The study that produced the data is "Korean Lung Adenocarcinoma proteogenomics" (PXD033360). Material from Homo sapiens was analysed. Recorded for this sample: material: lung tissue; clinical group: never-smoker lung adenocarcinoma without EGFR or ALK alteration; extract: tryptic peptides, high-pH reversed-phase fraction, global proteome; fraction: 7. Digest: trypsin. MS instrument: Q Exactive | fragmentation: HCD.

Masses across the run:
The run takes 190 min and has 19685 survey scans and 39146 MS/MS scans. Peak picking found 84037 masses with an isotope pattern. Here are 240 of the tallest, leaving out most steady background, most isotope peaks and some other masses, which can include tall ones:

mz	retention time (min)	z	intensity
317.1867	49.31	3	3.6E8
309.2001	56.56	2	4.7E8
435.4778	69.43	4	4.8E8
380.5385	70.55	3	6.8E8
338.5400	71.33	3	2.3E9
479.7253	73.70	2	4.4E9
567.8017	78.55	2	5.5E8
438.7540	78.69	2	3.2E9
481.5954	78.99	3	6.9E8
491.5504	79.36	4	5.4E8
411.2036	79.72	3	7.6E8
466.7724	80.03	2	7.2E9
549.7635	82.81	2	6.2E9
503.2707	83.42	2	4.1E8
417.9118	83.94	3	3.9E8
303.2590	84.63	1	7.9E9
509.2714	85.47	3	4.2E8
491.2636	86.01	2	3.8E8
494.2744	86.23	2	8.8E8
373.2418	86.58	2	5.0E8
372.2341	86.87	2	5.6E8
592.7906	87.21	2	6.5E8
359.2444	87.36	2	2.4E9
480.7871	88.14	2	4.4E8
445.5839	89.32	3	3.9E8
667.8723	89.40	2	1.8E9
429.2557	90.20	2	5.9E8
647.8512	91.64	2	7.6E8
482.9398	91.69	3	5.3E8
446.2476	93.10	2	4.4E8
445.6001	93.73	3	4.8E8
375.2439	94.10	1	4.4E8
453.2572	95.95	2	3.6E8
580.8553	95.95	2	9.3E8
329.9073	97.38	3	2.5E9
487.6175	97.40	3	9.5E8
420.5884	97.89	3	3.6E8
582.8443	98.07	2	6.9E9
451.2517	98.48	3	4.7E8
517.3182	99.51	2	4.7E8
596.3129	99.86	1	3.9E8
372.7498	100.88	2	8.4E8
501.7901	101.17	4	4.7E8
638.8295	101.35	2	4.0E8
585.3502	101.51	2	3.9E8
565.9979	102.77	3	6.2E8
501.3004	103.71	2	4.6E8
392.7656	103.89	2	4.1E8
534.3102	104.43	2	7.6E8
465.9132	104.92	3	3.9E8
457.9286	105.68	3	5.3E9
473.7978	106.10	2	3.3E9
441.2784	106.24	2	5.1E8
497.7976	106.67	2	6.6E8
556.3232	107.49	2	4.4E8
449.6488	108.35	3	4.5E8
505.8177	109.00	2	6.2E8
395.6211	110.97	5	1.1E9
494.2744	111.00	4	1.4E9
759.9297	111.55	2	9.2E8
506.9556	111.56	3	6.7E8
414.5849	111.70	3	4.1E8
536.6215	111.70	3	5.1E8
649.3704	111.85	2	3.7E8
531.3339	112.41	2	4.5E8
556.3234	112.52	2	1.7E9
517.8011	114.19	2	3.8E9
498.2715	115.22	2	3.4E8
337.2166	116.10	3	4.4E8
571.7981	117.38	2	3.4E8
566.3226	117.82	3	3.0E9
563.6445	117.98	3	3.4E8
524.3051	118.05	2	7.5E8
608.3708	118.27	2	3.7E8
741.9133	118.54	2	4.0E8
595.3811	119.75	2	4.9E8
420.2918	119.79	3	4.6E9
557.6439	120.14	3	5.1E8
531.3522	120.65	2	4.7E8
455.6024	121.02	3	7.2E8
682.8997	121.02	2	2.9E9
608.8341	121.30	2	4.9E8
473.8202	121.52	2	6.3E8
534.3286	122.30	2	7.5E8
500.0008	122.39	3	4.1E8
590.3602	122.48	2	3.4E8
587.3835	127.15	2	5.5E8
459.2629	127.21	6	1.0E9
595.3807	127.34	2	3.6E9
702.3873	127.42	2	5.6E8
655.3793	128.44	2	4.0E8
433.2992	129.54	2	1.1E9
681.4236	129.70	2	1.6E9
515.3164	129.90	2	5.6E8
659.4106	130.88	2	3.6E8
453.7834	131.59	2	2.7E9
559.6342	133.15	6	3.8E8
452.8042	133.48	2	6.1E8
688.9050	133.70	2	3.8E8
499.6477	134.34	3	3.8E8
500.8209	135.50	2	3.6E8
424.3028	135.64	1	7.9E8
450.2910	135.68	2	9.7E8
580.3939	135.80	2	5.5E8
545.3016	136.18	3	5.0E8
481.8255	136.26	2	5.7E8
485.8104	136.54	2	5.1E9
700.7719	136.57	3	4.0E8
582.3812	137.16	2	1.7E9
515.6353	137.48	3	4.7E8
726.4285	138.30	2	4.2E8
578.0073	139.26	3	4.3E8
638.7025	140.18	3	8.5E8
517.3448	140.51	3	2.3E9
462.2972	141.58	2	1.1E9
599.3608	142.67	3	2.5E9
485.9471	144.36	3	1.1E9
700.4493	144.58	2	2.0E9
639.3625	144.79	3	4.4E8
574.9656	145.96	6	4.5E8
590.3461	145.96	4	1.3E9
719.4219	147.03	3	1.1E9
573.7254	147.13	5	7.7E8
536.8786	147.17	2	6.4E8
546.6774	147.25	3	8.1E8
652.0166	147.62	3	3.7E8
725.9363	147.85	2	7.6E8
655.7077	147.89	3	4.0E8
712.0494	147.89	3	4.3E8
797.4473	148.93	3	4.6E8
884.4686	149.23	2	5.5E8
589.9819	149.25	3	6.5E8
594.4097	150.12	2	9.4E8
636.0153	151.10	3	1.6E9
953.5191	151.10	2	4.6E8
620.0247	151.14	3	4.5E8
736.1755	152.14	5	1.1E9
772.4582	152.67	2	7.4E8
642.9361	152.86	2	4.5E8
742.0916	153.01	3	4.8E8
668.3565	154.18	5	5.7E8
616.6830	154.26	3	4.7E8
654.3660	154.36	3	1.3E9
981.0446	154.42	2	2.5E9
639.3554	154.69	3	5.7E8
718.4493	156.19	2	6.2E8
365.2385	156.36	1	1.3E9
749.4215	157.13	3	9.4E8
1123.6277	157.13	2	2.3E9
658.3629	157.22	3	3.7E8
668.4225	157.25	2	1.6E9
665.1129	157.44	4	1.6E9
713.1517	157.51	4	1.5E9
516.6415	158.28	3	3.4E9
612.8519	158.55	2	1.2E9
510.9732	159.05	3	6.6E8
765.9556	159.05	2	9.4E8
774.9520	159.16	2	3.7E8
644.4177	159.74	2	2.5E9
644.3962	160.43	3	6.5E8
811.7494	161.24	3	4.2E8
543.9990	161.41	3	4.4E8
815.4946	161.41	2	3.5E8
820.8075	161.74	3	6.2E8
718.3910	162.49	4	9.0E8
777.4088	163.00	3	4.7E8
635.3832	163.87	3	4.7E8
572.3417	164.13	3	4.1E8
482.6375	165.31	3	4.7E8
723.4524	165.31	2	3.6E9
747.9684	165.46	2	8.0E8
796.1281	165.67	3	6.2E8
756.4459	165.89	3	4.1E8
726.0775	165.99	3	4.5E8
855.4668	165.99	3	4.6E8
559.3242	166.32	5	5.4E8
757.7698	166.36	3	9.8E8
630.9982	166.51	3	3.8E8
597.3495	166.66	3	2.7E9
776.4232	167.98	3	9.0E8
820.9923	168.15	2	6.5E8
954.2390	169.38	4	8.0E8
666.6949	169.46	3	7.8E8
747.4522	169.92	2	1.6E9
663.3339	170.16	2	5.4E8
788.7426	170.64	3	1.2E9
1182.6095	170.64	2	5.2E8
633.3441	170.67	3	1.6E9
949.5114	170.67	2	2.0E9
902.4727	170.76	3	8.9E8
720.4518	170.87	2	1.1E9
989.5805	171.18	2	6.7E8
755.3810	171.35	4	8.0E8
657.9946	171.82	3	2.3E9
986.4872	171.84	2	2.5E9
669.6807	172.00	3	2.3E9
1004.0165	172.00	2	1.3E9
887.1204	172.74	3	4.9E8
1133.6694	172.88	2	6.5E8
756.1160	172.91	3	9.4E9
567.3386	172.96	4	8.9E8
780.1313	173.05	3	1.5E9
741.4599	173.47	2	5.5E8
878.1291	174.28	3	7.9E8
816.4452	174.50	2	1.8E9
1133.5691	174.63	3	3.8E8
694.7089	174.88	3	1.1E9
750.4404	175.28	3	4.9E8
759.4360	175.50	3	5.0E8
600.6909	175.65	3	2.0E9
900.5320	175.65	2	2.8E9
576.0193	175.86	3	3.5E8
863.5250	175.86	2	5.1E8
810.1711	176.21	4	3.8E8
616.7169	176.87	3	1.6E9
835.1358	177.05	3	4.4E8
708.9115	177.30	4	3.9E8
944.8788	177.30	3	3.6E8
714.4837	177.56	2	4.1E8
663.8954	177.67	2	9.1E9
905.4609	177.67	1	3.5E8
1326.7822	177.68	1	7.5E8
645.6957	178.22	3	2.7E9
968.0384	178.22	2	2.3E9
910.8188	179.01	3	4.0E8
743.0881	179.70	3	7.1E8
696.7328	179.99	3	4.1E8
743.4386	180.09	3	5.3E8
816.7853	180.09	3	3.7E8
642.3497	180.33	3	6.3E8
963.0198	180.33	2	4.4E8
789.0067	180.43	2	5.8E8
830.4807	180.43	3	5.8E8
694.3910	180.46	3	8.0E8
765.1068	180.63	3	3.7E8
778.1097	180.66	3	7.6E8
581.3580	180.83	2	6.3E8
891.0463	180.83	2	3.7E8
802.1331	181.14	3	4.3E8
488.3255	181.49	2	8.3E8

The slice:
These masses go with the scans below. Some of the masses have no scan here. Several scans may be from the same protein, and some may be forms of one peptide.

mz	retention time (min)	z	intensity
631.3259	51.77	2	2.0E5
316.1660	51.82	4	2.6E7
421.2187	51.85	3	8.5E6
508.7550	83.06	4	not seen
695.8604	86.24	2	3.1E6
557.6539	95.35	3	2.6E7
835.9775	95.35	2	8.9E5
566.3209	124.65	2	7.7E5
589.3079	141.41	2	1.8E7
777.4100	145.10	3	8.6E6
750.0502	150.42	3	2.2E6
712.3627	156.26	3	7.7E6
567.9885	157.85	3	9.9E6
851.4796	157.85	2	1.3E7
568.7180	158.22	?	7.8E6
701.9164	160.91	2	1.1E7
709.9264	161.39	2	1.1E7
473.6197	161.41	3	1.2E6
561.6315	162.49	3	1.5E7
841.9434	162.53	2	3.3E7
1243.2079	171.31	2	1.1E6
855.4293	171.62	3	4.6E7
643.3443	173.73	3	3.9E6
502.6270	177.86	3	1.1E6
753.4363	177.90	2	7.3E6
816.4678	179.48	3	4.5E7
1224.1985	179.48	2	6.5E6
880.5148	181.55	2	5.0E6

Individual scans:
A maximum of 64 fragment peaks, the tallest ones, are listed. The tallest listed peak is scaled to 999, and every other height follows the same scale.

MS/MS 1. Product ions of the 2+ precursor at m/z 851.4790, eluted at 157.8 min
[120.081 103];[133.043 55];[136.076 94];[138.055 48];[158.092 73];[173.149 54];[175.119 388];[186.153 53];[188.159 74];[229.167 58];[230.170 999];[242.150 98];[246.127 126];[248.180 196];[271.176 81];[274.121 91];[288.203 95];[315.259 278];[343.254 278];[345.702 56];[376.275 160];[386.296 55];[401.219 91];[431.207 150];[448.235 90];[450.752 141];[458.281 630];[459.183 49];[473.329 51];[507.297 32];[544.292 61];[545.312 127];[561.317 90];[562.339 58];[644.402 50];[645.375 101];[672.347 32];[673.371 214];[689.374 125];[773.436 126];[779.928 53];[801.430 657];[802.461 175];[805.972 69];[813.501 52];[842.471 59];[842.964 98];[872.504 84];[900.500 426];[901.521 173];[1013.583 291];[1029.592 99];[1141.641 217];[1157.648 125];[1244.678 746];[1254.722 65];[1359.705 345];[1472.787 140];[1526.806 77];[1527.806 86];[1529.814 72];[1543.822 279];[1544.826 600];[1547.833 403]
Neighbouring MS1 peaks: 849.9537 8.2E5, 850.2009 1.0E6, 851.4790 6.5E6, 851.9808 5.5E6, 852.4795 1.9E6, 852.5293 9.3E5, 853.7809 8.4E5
Peak assignments: 133.043 = imm. C(cam), 158.092 = y1-NH3, 175.119 = y1, 230.170 = cleaved tag, 242.150 = LQ internal, 246.127 = LC[Carbamidomethyl]-CO internal, 271.176 = y2-NH3, 274.121 = LC[Carbamidomethyl] internal, 288.203 = y2, 315.259 = a1, 343.254 = b1, 431.207 = y3-NH3, 448.235 = y3, 458.281 = b2, 459.183 = DSQQ internal, 544.292 = y4-NH3, 545.312 = b3, 561.317 = y4, 645.375 = a4, 672.347 = y5-NH3, 673.371 = b4, 689.374 = y5, 773.436 = a5, 801.430 = b5, 802.461 = y6, 842.471 = precursor-H2O(2+), 842.964 = precursor-NH3(2+), 872.504 = a6, 900.500 = b6, 901.521 = y7, 1013.583 = b7, 1029.592 = y8, 1141.641 = b8, 1157.648 = y9, 1244.678 = y10, 1254.722 = b9, 1359.705 = y11
Interpretation: [TMT6plex]-LDSQQVLQLC[Carbamidomethyl]LR [very high, 99%]

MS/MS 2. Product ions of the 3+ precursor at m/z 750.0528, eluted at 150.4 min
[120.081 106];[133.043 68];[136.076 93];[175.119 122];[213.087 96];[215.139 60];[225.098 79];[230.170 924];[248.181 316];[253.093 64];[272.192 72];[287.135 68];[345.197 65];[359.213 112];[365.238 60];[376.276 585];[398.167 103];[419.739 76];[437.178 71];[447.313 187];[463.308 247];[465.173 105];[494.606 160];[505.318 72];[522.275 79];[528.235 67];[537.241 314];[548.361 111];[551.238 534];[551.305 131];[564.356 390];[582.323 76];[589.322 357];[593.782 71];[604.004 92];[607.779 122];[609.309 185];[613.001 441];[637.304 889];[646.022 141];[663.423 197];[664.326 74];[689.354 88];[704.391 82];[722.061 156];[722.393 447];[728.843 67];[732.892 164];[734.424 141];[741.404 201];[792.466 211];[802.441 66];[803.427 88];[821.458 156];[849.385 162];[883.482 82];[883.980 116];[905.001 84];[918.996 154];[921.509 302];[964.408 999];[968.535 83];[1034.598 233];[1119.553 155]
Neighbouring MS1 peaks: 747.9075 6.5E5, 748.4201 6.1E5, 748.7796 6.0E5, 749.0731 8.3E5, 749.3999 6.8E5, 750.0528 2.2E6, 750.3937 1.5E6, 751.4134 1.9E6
Peak assignments: 136.076 = imm. Y, 213.087 = DP internal, 225.098 = DH-CO internal, 230.170 = cleaved tag, 253.093 = DH internal, 359.213 = b1, 376.276 = y1, 463.308 = y2, 465.173 = PDDH internal, 522.275 = b2, 551.238 = b7(2+), 564.356 = y3, 607.779 = b8(2+), 609.309 = a3, 637.304 = b3, 663.423 = y4, 664.326 = b9(2+), 728.843 = b10(2+), 792.466 = y5, 849.385 = b5, 921.509 = y6, 964.408 = b6, 1034.598 = y7
Interpretation: [TMT6plex]-EYDPDDHLIEEVTSK[TMT6plex] [very high, 99%]

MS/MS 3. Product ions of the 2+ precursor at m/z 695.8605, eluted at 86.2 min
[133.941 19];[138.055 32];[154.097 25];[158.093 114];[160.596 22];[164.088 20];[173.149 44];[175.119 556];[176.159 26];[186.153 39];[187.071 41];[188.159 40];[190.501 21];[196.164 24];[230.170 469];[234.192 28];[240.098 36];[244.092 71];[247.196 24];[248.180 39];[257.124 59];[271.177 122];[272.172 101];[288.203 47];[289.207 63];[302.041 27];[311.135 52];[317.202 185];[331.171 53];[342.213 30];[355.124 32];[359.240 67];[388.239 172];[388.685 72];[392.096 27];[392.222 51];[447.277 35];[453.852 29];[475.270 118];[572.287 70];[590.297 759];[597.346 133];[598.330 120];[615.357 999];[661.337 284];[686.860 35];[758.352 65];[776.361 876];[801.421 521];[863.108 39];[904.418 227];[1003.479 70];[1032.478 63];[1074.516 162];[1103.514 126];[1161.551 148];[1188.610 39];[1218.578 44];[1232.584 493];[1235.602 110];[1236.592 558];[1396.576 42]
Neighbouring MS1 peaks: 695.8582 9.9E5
Peak assignments: 158.093 = y1-NH3, 175.119 = y1, 187.071 = DA internal, 230.170 = cleaved tag, 244.092 = DQ internal, 257.124 = QQ internal, 271.177 = y2-NH3, 288.203 = y2, 289.207 = a1, 317.202 = b1, 342.213 = y3-NH3, 359.240 = y3, 388.239 = b2, 447.277 = a3, 475.270 = b3, 572.287 = b4-H2O, 590.297 = b4, 598.330 = y5-NH3, 615.357 = y5, 661.337 = b5, 686.860 = precursor-H2O(2+), 758.352 = b6-H2O, 776.361 = b6, 801.421 = y7, 904.418 = b7, 1003.479 = y9, 1032.478 = b8, 1074.516 = y10, 1103.514 = b9
Interpretation: [TMT6plex]-SASDADQQALR [very high, 99%]

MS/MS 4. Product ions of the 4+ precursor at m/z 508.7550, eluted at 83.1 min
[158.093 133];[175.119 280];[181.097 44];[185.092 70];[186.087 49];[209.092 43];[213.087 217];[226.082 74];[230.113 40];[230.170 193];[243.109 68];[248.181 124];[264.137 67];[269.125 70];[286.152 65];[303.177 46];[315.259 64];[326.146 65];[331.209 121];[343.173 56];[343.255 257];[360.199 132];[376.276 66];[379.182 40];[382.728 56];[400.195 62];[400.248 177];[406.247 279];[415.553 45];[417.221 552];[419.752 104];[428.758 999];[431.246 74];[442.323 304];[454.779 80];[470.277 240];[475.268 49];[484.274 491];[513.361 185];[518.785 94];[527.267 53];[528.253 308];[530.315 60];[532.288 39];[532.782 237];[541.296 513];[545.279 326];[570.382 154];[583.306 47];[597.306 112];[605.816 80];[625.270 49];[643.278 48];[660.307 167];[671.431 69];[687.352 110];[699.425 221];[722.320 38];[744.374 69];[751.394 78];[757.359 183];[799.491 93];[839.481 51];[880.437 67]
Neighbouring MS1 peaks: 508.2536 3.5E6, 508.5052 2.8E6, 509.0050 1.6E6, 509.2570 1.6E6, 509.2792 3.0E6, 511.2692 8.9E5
Peak assignments: 158.093 = y1-NH3, 175.119 = y1, 230.170 = cleaved tag, 243.109 = QGG internal, 286.152 = y2-NH3, 303.177 = y2, 315.259 = a1, 343.173 = y3-NH3, 343.255 = b1, 360.199 = y3, 379.182 = y7(2+), 400.195 = y4-NH3, 417.221 = y4, 442.323 = b2, 513.361 = b3, 528.253 = y5-NH3, 545.279 = y5, 570.382 = b4, 643.278 = y6-NH3, 660.307 = y6, 671.431 = a5, 699.425 = b5, 757.359 = y7, 839.481 = b7-CH4SO
Interpretation: [TMT6plex]-LVAGEM[Oxidation]GQNEPDQGGQR picked at isotope +1 [high, 85%]

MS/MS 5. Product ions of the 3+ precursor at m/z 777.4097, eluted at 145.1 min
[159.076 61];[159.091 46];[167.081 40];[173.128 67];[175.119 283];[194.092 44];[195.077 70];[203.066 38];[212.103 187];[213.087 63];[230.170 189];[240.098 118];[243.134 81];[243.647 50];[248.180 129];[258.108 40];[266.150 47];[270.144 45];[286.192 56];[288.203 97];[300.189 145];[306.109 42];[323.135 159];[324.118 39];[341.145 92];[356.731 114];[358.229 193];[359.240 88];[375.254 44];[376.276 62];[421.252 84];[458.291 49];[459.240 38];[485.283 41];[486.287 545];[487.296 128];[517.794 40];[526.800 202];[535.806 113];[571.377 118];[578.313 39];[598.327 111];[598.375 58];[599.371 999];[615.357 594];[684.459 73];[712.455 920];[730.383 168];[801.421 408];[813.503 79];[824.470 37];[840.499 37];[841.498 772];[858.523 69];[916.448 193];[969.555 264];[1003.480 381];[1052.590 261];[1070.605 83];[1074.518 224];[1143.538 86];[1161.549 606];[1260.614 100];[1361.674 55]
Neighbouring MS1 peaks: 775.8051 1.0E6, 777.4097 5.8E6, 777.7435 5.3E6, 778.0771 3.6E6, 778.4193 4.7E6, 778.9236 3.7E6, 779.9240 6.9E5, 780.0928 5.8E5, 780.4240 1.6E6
Compared with scan 3, this peptide measures about 939.50 Da heavier. Shared peaks include that scan's y1, y2, y3, y5, y7, y9 and y10.
Peak assignments: 159.076 = SA internal, 175.119 = y1, 203.066 = SD internal, 230.170 = cleaved tag, 240.098 = EQ-H2O internal, 243.134 = LE internal, 258.108 = EQ internal, 288.203 = y2, 358.229 = b1, 359.240 = y3, 458.291 = a2, 486.287 = b2, 487.296 = y4, 571.377 = a3, 598.327 = y5-NH3, 599.371 = b3, 615.357 = y5, 684.459 = a4, 712.455 = b4, 730.383 = y6, 801.421 = y7, 813.503 = a5, 824.470 = b5-NH3, 841.498 = b5, 916.448 = y8, 969.555 = b6, 1003.480 = y9, 1052.590 = b7-H2O, 1070.605 = b7, 1074.518 = y10, 1143.538 = y11-H2O, 1161.549 = y11, 1260.614 = y12, 1361.674 = y13
Interpretation: [TMT6plex]-QQLLEQTVSASDADQQALR [very high, 99%]

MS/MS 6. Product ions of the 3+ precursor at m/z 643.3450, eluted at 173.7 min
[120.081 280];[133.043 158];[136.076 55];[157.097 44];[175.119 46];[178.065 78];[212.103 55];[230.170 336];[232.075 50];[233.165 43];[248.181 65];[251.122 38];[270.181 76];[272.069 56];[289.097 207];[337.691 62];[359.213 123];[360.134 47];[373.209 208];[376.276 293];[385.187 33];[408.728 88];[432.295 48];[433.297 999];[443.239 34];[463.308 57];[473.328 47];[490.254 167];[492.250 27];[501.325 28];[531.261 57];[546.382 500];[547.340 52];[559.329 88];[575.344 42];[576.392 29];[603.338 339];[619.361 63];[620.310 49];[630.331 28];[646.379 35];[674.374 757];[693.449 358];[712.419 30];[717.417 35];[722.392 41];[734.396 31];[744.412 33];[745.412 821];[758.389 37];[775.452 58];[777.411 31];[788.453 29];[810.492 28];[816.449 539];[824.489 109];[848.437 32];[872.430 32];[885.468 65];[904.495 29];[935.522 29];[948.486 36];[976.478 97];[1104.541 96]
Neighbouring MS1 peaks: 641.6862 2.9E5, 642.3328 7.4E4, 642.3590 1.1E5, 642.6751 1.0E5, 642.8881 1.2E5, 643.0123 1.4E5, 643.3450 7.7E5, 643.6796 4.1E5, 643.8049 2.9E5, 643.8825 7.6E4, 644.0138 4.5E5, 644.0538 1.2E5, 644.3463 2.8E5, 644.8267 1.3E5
Peak assignments: 120.081 = imm. F, 133.043 = imm. C(cam), 230.170 = cleaved tag, 232.075 = AC[Carbamidomethyl] internal, 289.097 = C[Carbamidomethyl]Q internal, 359.213 = b1, 360.134 = AC[Carbamidomethyl]Q internal, 376.276 = y1, 433.297 = y2, 490.254 = b2, 546.382 = y3, 575.344 = a3, 603.338 = b3, 646.379 = a4, 674.374 = b4, 693.449 = y4, 717.417 = a5, 745.412 = b5, 788.453 = a6, 816.449 = b6, 824.489 = y5, 935.522 = y6-NH3, 948.486 = a7, 976.478 = b7, 1104.541 = b8
Interpretation: [TMT6plex]-EMLAAAC[Carbamidomethyl]QMFLGK[TMT6plex] [very high, 99%]

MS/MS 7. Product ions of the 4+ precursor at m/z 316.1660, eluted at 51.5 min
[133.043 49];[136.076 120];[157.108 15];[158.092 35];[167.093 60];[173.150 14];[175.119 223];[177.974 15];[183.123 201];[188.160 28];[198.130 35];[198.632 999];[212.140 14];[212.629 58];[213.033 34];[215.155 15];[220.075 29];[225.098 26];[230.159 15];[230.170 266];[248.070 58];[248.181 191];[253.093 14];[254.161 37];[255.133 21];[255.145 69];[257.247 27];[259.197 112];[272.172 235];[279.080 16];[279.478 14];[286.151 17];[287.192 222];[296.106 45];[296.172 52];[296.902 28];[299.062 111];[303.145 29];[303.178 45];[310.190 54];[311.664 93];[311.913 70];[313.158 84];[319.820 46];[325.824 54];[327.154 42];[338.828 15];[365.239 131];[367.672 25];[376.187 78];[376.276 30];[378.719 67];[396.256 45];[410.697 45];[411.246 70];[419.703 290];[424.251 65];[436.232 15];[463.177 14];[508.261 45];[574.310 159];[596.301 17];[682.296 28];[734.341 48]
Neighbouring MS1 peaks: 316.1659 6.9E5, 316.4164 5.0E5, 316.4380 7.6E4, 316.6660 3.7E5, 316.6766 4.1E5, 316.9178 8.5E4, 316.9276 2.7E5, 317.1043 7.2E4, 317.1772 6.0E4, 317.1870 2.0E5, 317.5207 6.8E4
Peak assignments: 133.043 = imm. C(cam), 136.076 = imm. Y, 157.108 = y1-H2O, 158.092 = y1-NH3, 175.119 = y1, 212.629 = b2(2+), 220.075 = SC[Carbamidomethyl]-CO internal, 225.098 = HS internal, 230.170 = cleaved tag, 248.070 = SC[Carbamidomethyl] internal, 254.161 = y2-H2O, 255.145 = y2-NH3, 259.197 = a1, 272.172 = y2, 287.192 = b1, 296.172 = y4(2+), 311.664 = precursor-H2O(4+), 311.913 = precursor-NH3(4+), 325.824 = y7(3+), 327.154 = b4-H2O(2+), 367.672 = y5-NH3(2+), 376.187 = y5(2+), 396.256 = a2, 410.697 = y6-H2O(2+), 411.246 = y3-NH3, 419.703 = y6(2+), 424.251 = b2, 574.310 = y4-NH3, 734.341 = y5-NH3
Interpretation: [TMT6plex]-GHSC[Carbamidomethyl]YRPR [very high, 99%]

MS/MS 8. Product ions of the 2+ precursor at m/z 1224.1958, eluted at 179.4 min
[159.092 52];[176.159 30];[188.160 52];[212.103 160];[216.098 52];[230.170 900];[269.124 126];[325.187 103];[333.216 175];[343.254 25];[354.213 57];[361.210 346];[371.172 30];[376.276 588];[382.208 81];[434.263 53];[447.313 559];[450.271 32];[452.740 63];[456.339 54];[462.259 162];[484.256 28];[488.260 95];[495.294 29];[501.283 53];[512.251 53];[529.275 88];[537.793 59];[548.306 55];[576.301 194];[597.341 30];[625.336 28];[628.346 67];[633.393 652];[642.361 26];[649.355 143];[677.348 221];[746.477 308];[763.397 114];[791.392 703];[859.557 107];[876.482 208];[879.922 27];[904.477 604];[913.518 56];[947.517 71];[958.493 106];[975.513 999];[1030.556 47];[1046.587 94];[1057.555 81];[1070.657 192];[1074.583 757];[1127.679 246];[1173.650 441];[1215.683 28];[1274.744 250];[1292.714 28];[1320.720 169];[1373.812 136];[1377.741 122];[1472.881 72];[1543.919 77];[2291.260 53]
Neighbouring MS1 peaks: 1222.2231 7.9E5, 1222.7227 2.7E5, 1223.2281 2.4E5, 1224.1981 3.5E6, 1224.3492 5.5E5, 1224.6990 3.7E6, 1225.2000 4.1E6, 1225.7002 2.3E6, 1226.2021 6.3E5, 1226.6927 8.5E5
Peak assignments: 159.092 = imm. W, 212.103 = PN internal, 216.098 = TN internal, 230.170 = cleaved tag, 269.124 = GPN internal, 325.187 = PNL internal, 333.216 = a1, 361.210 = b1, 376.276 = y1, 382.208 = GPNL internal, 434.263 = a2, 447.313 = y2, 462.259 = b2, 548.306 = a3, 576.301 = b3, 633.393 = y3, 649.355 = a4, 677.348 = b4, 746.477 = y4, 763.397 = a5, 791.392 = b5, 859.557 = y5, 876.482 = a6, 904.477 = b6, 947.517 = a7, 958.493 = b7-NH3, 975.513 = b7, 1046.587 = a8, 1057.555 = b8-NH3, 1070.657 = y7, 1074.583 = b8, 1127.679 = y8, 1173.650 = b9, 1215.683 = precursor-NH3(2+), 1274.744 = y9, 1320.720 = b10, 1373.812 = y10, 1377.741 = b11, 1472.881 = y11, 1543.919 = y12
Interpretation: [TMT6plex]-MTNTNLAVVFGPNLLWAK[TMT6plex] [very high, 99%]

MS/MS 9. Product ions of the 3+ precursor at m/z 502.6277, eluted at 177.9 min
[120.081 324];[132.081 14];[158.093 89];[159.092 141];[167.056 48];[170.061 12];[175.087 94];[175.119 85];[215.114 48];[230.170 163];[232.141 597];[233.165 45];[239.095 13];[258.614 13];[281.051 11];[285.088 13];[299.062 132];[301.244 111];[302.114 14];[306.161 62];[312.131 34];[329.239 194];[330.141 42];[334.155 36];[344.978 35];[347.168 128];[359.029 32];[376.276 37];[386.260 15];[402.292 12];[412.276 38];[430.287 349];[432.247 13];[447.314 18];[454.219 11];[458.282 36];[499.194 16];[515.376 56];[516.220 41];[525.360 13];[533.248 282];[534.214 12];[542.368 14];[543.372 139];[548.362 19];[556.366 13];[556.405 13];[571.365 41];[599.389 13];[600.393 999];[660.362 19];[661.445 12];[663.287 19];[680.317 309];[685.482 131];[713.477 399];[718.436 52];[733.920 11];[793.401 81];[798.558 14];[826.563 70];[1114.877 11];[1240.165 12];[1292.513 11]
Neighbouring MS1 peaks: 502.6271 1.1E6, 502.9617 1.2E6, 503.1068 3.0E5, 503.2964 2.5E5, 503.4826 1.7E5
Peak assignments: 120.081 = imm. F, 158.093 = y1-NH3, 159.092 = imm. W, 175.119 = y1, 215.114 = y2-NH3, 230.170 = cleaved tag, 232.141 = y2, 258.614 = y4-NH3(2+), 301.244 = a1, 302.114 = WD internal, 306.161 = FW-CO internal, 329.239 = b1, 330.141 = y3-NH3, 334.155 = FW internal, 347.168 = y3, 402.292 = a2, 412.276 = b2-H2O, 430.287 = b2, 515.376 = a3, 516.220 = y4-NH3, 525.360 = b3-H2O, 533.248 = y4, 543.372 = b3, 600.393 = b4, 663.287 = y5-NH3, 680.317 = y5, 685.482 = a5, 713.477 = b5, 793.401 = y6, 826.563 = b6
Interpretation: [TMT6plex]-VTIGLLFWDGR [very high, 99%]

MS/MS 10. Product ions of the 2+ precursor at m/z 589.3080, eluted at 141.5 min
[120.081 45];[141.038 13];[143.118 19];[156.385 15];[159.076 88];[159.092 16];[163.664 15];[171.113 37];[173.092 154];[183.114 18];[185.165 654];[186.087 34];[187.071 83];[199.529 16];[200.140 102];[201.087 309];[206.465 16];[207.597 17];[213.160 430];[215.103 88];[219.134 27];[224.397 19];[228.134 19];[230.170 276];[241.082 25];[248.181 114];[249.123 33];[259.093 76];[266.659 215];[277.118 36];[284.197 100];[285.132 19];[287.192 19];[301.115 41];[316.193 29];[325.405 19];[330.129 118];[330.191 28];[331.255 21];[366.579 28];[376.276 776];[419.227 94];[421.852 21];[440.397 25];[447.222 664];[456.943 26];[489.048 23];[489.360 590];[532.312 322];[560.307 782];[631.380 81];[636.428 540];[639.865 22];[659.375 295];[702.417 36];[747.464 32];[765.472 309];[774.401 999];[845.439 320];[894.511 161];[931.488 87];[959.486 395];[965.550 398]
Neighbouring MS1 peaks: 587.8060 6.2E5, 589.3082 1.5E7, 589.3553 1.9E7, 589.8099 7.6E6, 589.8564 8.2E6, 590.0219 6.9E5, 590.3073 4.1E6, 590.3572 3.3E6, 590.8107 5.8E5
Peak assignments: 219.134 = y2, 230.170 = cleaved tag, 287.192 = b1, 301.115 = DAN internal, 419.227 = a2, 447.222 = b2, 532.312 = a3, 560.307 = b3, 631.380 = a4, 659.375 = b4, 774.401 = b5, 845.439 = b6, 931.488 = a7, 959.486 = b7
Interpretation: [TMT6plex]-GC[Carbamidomethyl]IVDANLS [very high, 99%]

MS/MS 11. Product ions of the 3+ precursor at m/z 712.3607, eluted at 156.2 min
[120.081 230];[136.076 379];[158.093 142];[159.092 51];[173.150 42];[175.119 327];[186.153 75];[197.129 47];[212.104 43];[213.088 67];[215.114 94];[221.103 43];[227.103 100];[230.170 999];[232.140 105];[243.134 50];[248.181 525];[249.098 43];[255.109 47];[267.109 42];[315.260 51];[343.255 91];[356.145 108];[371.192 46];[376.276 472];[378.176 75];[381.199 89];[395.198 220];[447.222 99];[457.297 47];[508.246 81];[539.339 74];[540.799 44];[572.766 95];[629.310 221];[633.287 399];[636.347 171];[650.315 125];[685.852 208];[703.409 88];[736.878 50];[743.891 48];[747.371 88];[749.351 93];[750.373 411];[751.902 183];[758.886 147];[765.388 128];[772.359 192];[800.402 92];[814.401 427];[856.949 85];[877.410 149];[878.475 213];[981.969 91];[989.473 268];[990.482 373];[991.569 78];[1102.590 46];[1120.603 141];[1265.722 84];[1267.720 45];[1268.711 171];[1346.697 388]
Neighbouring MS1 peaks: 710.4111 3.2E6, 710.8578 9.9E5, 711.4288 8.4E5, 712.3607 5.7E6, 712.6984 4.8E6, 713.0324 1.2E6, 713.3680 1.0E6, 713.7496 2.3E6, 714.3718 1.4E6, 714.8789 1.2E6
Peak assignments: 136.076 = imm. Y, 158.093 = y1-NH3, 175.119 = y1, 215.114 = y2-NH3, 227.103 = PE internal, 230.170 = cleaved tag, 232.140 = y2, 243.134 = EL internal, 356.145 = PEE internal, 371.192 = LEQ internal, 378.176 = y3-NH3, 447.222 = b2, 508.246 = b7(2+), 572.766 = b8(2+), 629.310 = b9(2+), 633.287 = b4, 636.347 = y5, 685.852 = b10(2+), 750.373 = b11(2+), 751.902 = y12(2+), 765.388 = y6, 772.359 = b5-NH3, 814.401 = b12(2+), 878.475 = y7, 1102.590 = y9-H2O, 1120.603 = y9, 1346.697 = y11
Interpretation: [TMT6plex]-GC[Carbamidomethyl]ADRPEELLEQLYGR [very high, 99%]

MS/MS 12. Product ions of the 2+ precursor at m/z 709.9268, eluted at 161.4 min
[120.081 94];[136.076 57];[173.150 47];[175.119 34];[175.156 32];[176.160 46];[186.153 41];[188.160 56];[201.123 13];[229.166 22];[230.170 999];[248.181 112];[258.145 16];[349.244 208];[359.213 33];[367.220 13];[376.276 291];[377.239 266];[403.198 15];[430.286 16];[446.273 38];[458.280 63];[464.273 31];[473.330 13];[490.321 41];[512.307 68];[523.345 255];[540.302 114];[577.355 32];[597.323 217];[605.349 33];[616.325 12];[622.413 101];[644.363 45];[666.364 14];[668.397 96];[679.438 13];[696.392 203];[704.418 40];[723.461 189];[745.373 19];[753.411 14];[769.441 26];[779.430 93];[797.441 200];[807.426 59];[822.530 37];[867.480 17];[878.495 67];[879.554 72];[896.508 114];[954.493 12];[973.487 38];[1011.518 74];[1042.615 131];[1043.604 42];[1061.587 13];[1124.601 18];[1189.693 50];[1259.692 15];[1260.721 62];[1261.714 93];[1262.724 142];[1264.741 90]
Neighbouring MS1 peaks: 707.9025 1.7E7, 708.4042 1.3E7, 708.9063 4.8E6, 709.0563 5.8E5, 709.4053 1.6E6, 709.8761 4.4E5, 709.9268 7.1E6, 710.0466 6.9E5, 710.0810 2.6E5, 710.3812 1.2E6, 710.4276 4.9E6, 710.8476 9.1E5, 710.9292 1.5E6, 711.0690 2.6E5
Peak assignments: 120.081 = imm. F, 136.076 = imm. Y, 201.123 = VT internal, 230.170 = cleaved tag, 258.145 = GVT internal, 349.244 = a1, 376.276 = y1, 377.239 = b1, 512.307 = a2, 523.345 = y2, 540.302 = b2, 597.323 = b3, 622.413 = y3, 668.397 = a4, 696.392 = b4, 723.461 = y4, 769.441 = a5, 779.430 = b5-H2O, 797.441 = b5, 822.530 = y5, 878.495 = b6-H2O, 879.554 = y6, 896.508 = b6, 1042.615 = y7
Interpretation: [TMT6plex]-FYGVTVFK[TMT6plex] [very high, 99%]

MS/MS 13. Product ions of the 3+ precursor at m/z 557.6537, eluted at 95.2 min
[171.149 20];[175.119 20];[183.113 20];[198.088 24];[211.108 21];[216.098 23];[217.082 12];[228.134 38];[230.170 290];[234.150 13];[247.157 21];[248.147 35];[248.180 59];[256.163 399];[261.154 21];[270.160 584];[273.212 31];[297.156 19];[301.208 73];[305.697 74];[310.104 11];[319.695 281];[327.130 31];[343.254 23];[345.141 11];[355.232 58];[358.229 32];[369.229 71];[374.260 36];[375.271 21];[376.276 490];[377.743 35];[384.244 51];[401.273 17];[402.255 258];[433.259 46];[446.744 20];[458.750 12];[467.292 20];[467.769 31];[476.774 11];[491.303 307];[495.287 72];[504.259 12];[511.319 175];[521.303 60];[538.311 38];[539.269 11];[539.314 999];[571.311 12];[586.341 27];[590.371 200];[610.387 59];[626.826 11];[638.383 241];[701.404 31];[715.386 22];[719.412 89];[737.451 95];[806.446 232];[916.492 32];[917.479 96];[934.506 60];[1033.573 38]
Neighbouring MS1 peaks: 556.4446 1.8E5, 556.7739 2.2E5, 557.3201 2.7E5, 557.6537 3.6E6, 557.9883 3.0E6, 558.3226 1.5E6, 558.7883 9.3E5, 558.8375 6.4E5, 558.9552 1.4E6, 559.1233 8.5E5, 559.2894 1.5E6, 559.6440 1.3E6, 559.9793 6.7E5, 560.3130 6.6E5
Peak assignments: 198.088 = QS-H2O internal, 216.098 = QS internal, 217.082 = SE internal, 228.134 = VQ internal, 230.170 = cleaved tag, 261.154 = b3-H2O(2+), 270.160 = b3(2+), 273.212 = a1, 301.208 = b1, 319.695 = b4(2+), 327.130 = QSE-H2O internal, 345.141 = QSE internal, 369.229 = b5(2+), 374.260 = a2, 376.276 = y1, 384.244 = b2-H2O, 402.255 = b2, 433.259 = b6(2+), 458.750 = y6-H2O(2+), 467.769 = b7-H2O(2+), 476.774 = b7(2+), 491.303 = y2, 511.319 = a3, 521.303 = b3-H2O, 539.314 = b3, 590.371 = y3, 610.387 = a4, 638.383 = b4, 701.404 = y4-H2O, 719.412 = y4, 737.451 = b5, 806.446 = y5, 916.492 = y6-H2O, 917.479 = y6-NH3, 934.506 = y6, 1033.573 = y7
Interpretation: [TMT6plex]-ATHVVQSEVDK[TMT6plex] [very high, 99%]

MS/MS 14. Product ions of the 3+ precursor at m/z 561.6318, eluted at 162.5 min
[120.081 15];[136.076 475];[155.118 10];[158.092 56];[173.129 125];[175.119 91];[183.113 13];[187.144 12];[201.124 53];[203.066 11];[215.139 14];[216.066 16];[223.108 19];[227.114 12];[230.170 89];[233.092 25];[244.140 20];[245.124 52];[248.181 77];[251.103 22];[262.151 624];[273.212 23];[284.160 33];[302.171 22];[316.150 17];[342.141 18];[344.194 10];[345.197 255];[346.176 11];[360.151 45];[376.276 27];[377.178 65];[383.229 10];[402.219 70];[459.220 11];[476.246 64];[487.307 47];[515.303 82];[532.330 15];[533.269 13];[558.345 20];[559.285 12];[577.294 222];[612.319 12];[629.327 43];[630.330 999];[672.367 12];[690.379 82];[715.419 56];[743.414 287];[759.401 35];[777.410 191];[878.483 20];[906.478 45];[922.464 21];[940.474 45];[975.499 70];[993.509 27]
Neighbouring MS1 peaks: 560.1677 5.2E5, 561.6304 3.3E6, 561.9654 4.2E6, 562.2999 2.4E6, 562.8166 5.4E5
Peak assignments: 136.076 = imm. Y, 158.092 = y1-NH3, 173.129 = SL-CO internal, 175.119 = y1, 183.113 = SL-H2O internal, 187.144 = LT-CO internal, 201.124 = SL internal, 203.066 = DS internal, 215.139 = LT internal, 223.108 = YS-CO internal, 230.170 = cleaved tag, 233.092 = YS-H2O internal, 244.140 = y2-H2O, 245.124 = y2-NH3, 251.103 = YS internal, 262.151 = y2, 284.160 = SLT-H2O internal, 302.171 = SLT internal, 316.150 = TVD internal, 345.197 = b1, 360.151 = y3-NH3, 377.178 = y3, 402.219 = b2, 459.220 = y4-NH3, 476.246 = y4, 487.307 = a3, 515.303 = b3, 559.285 = y5-H2O, 577.294 = y5, 612.319 = b4-H2O, 630.330 = b4, 672.367 = y6-H2O, 690.379 = y6, 715.419 = a5, 743.414 = b5, 759.401 = y7-H2O, 777.410 = y7, 878.483 = a6, 906.478 = b6, 922.464 = y8-H2O, 940.474 = y8, 975.499 = b7-H2O, 993.509 = b7
Interpretation: [TMT6plex]-N[Deamidated]GIDIYSLTVDSR [very high, 99%]

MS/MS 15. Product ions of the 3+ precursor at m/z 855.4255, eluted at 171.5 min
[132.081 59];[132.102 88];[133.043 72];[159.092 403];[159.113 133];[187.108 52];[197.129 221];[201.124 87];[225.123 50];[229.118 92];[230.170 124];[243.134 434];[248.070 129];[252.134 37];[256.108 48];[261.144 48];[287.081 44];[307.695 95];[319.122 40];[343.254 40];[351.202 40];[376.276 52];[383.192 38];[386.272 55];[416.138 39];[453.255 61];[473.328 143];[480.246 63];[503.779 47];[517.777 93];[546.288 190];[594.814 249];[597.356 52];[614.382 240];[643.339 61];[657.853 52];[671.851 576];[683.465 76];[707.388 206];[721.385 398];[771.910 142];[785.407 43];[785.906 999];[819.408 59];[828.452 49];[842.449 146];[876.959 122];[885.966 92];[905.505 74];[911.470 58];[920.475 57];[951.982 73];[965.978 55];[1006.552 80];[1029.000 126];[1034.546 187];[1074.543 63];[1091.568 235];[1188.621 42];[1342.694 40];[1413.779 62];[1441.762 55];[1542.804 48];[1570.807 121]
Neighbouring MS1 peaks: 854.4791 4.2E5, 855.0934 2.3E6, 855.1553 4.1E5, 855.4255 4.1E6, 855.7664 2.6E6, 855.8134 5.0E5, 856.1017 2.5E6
Peak assignments: 132.102 = y1, 133.043 = imm. C(cam), 159.092 = imm. W, 159.113 = SV-CO internal, 187.108 = SV internal, 201.124 = IS internal, 229.118 = LD internal, 230.170 = cleaved tag, 243.134 = y2-H2O, 248.070 = SC[Carbamidomethyl] internal, 252.134 = GPP internal, 261.144 = y2, 307.695 = b3(2+), 351.202 = PPGV internal, 383.192 = PGVE internal, 386.272 = b1, 453.255 = b5(2+), 480.246 = PPGVE internal, 517.777 = b6(2+), 546.288 = b7(2+), 594.814 = b8(2+), 597.356 = b3-NH3, 614.382 = b3, 643.339 = b9(2+), 671.851 = b10(2+), 721.385 = b11(2+), 785.906 = b12(2+), 842.449 = b13(2+), 876.959 = b14-H2O(2+), 885.966 = b14(2+), 905.505 = b5, 965.978 = b15(2+), 1006.552 = a6, 1034.546 = b6, 1074.543 = b7-NH3, 1091.568 = b7, 1188.621 = b8, 1342.694 = b10, 1441.762 = b11, 1542.804 = a12, 1570.807 = b12
Interpretation: [TMT6plex]-RLDYQEGPPGVEISC[Carbamidomethyl]WSVEL picked at isotope +1 [very high, 99%]

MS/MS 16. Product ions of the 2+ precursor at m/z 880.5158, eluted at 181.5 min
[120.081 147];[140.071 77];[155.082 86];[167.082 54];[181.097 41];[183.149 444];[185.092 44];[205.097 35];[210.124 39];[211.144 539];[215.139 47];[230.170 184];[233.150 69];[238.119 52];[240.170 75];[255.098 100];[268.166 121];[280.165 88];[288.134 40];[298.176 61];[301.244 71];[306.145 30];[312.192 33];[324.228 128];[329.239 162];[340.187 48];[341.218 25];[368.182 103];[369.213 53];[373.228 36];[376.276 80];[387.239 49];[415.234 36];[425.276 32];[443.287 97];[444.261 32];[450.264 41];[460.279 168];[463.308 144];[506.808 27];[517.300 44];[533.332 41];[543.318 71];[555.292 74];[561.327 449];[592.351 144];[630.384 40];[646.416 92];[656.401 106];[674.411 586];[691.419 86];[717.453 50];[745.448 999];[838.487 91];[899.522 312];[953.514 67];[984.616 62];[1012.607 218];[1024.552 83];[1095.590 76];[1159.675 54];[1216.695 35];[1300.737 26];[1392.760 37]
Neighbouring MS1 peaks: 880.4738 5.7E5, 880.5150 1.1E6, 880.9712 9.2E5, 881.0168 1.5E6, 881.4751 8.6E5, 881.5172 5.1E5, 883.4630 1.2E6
Peak assignments: 120.081 = imm. F, 155.082 = PG internal, 183.149 = PL-CO internal, 205.097 = FG internal, 211.144 = PL internal, 215.139 = y2-H2O, 230.170 = cleaved tag, 233.150 = y2, 268.166 = PGL internal, 288.134 = FGT-H2O internal, 301.244 = a1, 306.145 = FGT internal, 312.192 = TPL internal, 324.228 = PLL internal, 329.239 = b1, 369.213 = GTPL internal, 415.234 = PGLF internal, 425.276 = y4-H2O, 443.287 = y4, 460.279 = b2, 533.332 = a3, 543.318 = b3-H2O, 561.327 = b3, 646.416 = a4, 656.401 = b4-H2O, 674.411 = b4, 717.453 = a5, 745.448 = b5, 899.522 = b7, 984.616 = a8, 1012.607 = b8, 1159.675 = b9, 1216.695 = b10
Interpretation: [TMT6plex]-VMTIAPGLFGTPLLT [very high, 99%]

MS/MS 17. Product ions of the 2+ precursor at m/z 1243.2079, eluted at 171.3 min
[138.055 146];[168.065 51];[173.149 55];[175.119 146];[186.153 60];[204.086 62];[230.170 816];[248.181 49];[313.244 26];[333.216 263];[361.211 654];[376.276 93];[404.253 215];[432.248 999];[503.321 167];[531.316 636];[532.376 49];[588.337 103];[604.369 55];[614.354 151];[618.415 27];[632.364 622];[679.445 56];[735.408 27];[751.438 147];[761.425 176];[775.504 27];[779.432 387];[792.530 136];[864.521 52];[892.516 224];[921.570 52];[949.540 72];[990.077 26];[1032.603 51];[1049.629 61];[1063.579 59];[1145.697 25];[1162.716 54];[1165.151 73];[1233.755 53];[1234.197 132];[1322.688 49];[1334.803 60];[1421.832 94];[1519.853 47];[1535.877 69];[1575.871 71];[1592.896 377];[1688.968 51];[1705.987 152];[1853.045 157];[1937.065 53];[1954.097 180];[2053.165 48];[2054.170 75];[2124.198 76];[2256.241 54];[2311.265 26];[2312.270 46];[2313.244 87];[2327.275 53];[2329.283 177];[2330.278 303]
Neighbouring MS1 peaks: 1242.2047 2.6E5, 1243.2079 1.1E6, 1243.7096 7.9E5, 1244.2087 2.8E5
Peak assignments: 175.119 = y1, 230.170 = cleaved tag, 333.216 = a1, 361.211 = b1, 404.253 = a2, 432.248 = b2, 503.321 = a3, 531.316 = b3, 532.376 = y2, 604.369 = a4, 614.354 = b4-H2O, 618.415 = LFK[TMT6plex] internal, 632.364 = b4, 679.445 = y3, 751.438 = a5, 761.425 = b5-H2O, 775.504 = y4-NH3, 779.432 = b5, 792.530 = y4, 864.521 = a6, 892.516 = b6, 921.570 = y5, 949.540 = b7, 1032.603 = y6-NH3, 1049.629 = y6, 1063.579 = b8, 1145.697 = y7-NH3, 1162.716 = y7, 1233.755 = y8, 1234.197 = precursor-NH3(2+), 1322.688 = b11, 1334.803 = y9, 1421.832 = y10, 1535.877 = y11, 1575.871 = y12-NH3, 1592.896 = y12, 1688.968 = y13-NH3, 1705.987 = y13, 1853.045 = y14, 1937.065 = y15-NH3, 1954.097 = y15, 2053.165 = y16, 2054.170 = y16 M+1, 2124.198 = y17
Interpretation: [TMT6plex]-MAVTFIGNSTAIQELFK[TMT6plex]R picked at isotope +1 [very high, 99%]

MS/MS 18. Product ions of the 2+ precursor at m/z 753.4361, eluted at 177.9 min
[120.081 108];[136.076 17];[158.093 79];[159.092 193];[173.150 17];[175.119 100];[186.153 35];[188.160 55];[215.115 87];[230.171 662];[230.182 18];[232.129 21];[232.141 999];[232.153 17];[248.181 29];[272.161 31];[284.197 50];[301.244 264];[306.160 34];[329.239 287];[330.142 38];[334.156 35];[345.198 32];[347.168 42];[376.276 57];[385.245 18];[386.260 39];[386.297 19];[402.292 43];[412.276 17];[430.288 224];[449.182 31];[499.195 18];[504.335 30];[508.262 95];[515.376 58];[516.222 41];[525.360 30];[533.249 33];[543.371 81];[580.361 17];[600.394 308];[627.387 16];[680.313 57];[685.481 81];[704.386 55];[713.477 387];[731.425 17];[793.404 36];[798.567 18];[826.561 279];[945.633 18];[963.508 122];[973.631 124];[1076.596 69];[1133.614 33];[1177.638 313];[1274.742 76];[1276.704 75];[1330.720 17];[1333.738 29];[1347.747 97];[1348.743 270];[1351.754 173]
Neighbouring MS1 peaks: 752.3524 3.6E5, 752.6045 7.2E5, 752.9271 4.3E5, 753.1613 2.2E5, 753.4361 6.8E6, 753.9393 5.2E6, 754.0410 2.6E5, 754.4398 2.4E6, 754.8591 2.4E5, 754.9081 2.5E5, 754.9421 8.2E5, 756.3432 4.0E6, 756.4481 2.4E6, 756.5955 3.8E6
Same neutral mass as scan 9, at another charge and at about the same time. Recurring here: scan 9's b5, b6, y1, y2, y3, y4, y5 and y6.
Peak assignments: 120.081 = imm. F, 158.093 = y1-NH3, 159.092 = imm. W, 175.119 = y1, 215.115 = y2-NH3, 230.171 = cleaved tag, 232.141 = y2, 272.161 = TIG internal, 284.197 = IGL internal, 301.244 = a1, 306.160 = FW-CO internal, 329.239 = b1, 330.142 = y3-NH3, 334.156 = FW internal, 347.168 = y3, 385.245 = TIGL internal, 402.292 = a2, 412.276 = b2-H2O, 430.288 = b2, 449.182 = FWD internal, 515.376 = a3, 516.222 = y4-NH3, 525.360 = b3-H2O, 533.249 = y4, 543.371 = b3, 600.394 = b4, 680.313 = y5, 685.481 = a5, 713.477 = b5, 793.404 = y6, 798.567 = a6, 826.561 = b6, 945.633 = a7, 963.508 = y8, 973.631 = b7, 1076.596 = y9, 1177.638 = y10, 1274.742 = b9
Interpretation: [TMT6plex]-VTIGLLFWDGR [very high, 99%]

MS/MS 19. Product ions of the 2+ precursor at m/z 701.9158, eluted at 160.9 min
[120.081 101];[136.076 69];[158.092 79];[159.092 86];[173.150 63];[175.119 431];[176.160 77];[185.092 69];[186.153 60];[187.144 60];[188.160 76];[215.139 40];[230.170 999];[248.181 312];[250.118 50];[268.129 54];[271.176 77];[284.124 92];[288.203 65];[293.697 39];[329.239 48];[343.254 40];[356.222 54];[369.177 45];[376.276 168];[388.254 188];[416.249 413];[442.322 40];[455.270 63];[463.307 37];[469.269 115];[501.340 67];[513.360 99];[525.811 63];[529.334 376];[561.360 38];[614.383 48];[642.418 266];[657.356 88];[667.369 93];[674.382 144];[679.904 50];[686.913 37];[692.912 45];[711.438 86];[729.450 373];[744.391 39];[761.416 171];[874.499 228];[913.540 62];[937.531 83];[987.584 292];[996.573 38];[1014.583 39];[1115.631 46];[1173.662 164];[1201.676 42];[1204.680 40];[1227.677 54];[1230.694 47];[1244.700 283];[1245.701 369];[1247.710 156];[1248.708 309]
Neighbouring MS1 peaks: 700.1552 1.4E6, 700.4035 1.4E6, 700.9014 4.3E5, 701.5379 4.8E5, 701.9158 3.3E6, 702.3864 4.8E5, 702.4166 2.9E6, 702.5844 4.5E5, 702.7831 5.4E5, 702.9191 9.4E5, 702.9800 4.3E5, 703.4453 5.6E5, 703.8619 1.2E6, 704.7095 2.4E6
Peak assignments: 158.092 = y1-NH3, 159.092 = imm. W, 175.119 = y1, 185.092 = SP internal, 187.144 = TL-CO internal, 215.139 = TL internal, 230.170 = cleaved tag, 271.176 = y2-NH3, 288.203 = y2, 388.254 = a1, 416.249 = b1, 501.340 = a2, 529.334 = b2, 642.418 = b3, 657.356 = y6-NH3, 674.382 = y6, 692.912 = precursor-H2O(2+), 711.438 = b4-H2O, 729.450 = b4, 744.391 = y7-NH3, 761.416 = y7, 874.499 = y8, 913.540 = b6, 987.584 = y9, 996.573 = b7-H2O, 1014.583 = b7, 1115.631 = b8
Interpretation: [TMT6plex]-WLLSPSTTLR [very high, 99%]

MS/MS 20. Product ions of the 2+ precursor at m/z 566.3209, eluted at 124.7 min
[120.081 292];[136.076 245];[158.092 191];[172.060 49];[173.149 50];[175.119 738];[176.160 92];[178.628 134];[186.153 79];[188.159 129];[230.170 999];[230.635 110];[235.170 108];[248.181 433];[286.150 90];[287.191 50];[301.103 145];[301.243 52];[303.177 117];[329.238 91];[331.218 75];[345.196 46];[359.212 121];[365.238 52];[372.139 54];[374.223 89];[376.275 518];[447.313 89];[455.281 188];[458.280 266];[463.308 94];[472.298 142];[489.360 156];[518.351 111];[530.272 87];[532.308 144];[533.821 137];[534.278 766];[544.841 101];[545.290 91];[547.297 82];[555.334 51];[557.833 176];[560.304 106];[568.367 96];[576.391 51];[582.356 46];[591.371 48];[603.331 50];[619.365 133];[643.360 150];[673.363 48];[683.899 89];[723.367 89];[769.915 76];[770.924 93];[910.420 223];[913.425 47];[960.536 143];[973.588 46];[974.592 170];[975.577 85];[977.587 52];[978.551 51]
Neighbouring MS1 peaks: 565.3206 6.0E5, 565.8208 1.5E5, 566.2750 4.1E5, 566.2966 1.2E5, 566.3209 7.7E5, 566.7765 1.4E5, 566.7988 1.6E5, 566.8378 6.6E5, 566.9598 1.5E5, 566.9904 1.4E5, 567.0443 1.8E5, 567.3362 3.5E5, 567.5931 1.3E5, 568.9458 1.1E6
Peak assignments: no assignments
Interpretation: not identified

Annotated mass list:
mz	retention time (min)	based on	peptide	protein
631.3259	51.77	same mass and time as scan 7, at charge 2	[TMT6plex]-GHSC[Carbamidomethyl]YRPR	RPS6
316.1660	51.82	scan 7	[TMT6plex]-GHSC[Carbamidomethyl]YRPR	RPS6
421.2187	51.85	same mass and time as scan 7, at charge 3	[TMT6plex]-GHSC[Carbamidomethyl]YRPR	RPS6
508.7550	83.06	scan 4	[TMT6plex]-LVAGEM[Oxidation]GQNEPDQGGQR picked at isotope +1	HSD17B10
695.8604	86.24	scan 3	[TMT6plex]-SASDADQQALR	ITIH4
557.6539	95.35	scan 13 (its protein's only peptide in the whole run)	[TMT6plex]-ATHVVQSEVDK[TMT6plex]	ELMOD2 (rests on one peptide)
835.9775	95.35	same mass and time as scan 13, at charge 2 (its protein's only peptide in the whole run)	[TMT6plex]-ATHVVQSEVDK[TMT6plex]	ELMOD2 (rests on one peptide)
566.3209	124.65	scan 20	unassigned	-
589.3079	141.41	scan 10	[TMT6plex]-GC[Carbamidomethyl]IVDANLS	RPS6
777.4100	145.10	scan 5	[TMT6plex]-QQLLEQTVSASDADQQALR	ITIH4
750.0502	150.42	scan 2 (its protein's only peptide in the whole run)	[TMT6plex]-EYDPDDHLIEEVTSK[TMT6plex]	TYW1B (or a close relative) (rests on one peptide)
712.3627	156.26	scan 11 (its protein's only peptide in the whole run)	[TMT6plex]-GC[Carbamidomethyl]ADRPEELLEQLYGR	IL17D (rests on one peptide)
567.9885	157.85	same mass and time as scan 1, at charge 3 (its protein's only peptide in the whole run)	[TMT6plex]-LDSQQVLQLC[Carbamidomethyl]LR	BORCS5 (rests on one peptide)
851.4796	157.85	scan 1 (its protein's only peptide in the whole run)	[TMT6plex]-LDSQQVLQLC[Carbamidomethyl]LR	BORCS5 (rests on one peptide)
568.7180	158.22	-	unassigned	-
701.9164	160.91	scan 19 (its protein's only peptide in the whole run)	[TMT6plex]-WLLSPSTTLR	PADI2 (rests on one peptide)
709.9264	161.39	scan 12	[TMT6plex]-FYGVTVFK[TMT6plex]	P3H1
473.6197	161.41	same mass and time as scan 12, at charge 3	[TMT6plex]-FYGVTVFK[TMT6plex]	P3H1
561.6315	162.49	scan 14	[TMT6plex]-N[Deamidated]GIDIYSLTVDSR	ITIH4
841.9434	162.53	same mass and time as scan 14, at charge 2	[TMT6plex]-N[Deamidated]GIDIYSLTVDSR	ITIH4
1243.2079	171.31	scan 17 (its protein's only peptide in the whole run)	[TMT6plex]-MAVTFIGNSTAIQELFK[TMT6plex]R picked at isotope +1	TUBB (rests on one peptide)
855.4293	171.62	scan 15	[TMT6plex]-RLDYQEGPPGVEISC[Carbamidomethyl]WSVEL picked at isotope +1	ITIH4
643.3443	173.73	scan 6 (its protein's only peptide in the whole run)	[TMT6plex]-EMLAAAC[Carbamidomethyl]QMFLGK[TMT6plex]	FLOT1 (rests on one peptide)
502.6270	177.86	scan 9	[TMT6plex]-VTIGLLFWDGR	ITIH4
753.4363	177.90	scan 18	[TMT6plex]-VTIGLLFWDGR	ITIH4
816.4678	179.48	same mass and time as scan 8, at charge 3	[TMT6plex]-MTNTNLAVVFGPNLLWAK[TMT6plex]	ARHGAP1
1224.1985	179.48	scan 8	[TMT6plex]-MTNTNLAVVFGPNLLWAK[TMT6plex]	ARHGAP1
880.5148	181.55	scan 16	[TMT6plex]-VMTIAPGLFGTPLLT	HSD17B10

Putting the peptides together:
- Scans 3, 5, 9, 14, 15 and 18: 5 peptides of Inter-alpha-trypsin inhibitor heavy chain H4 (ITIH4, Q14624). These scans cover residues 31-43, 554-572, 843-853 and 911-930 of its 930 residues.
- Scans 4 and 16: 2 peptides of 3-hydroxyacyl-CoA dehydrogenase type-2 (HSD17B10, Q99714). These scans cover residues 131-147 and 193-207 of its 261 residues.
- Scans 7 and 10: 2 peptides of Small ribosomal subunit protein eS6 (RPS6, P62753). These scans cover residues 80-87 and 99-107 of its 249 residues.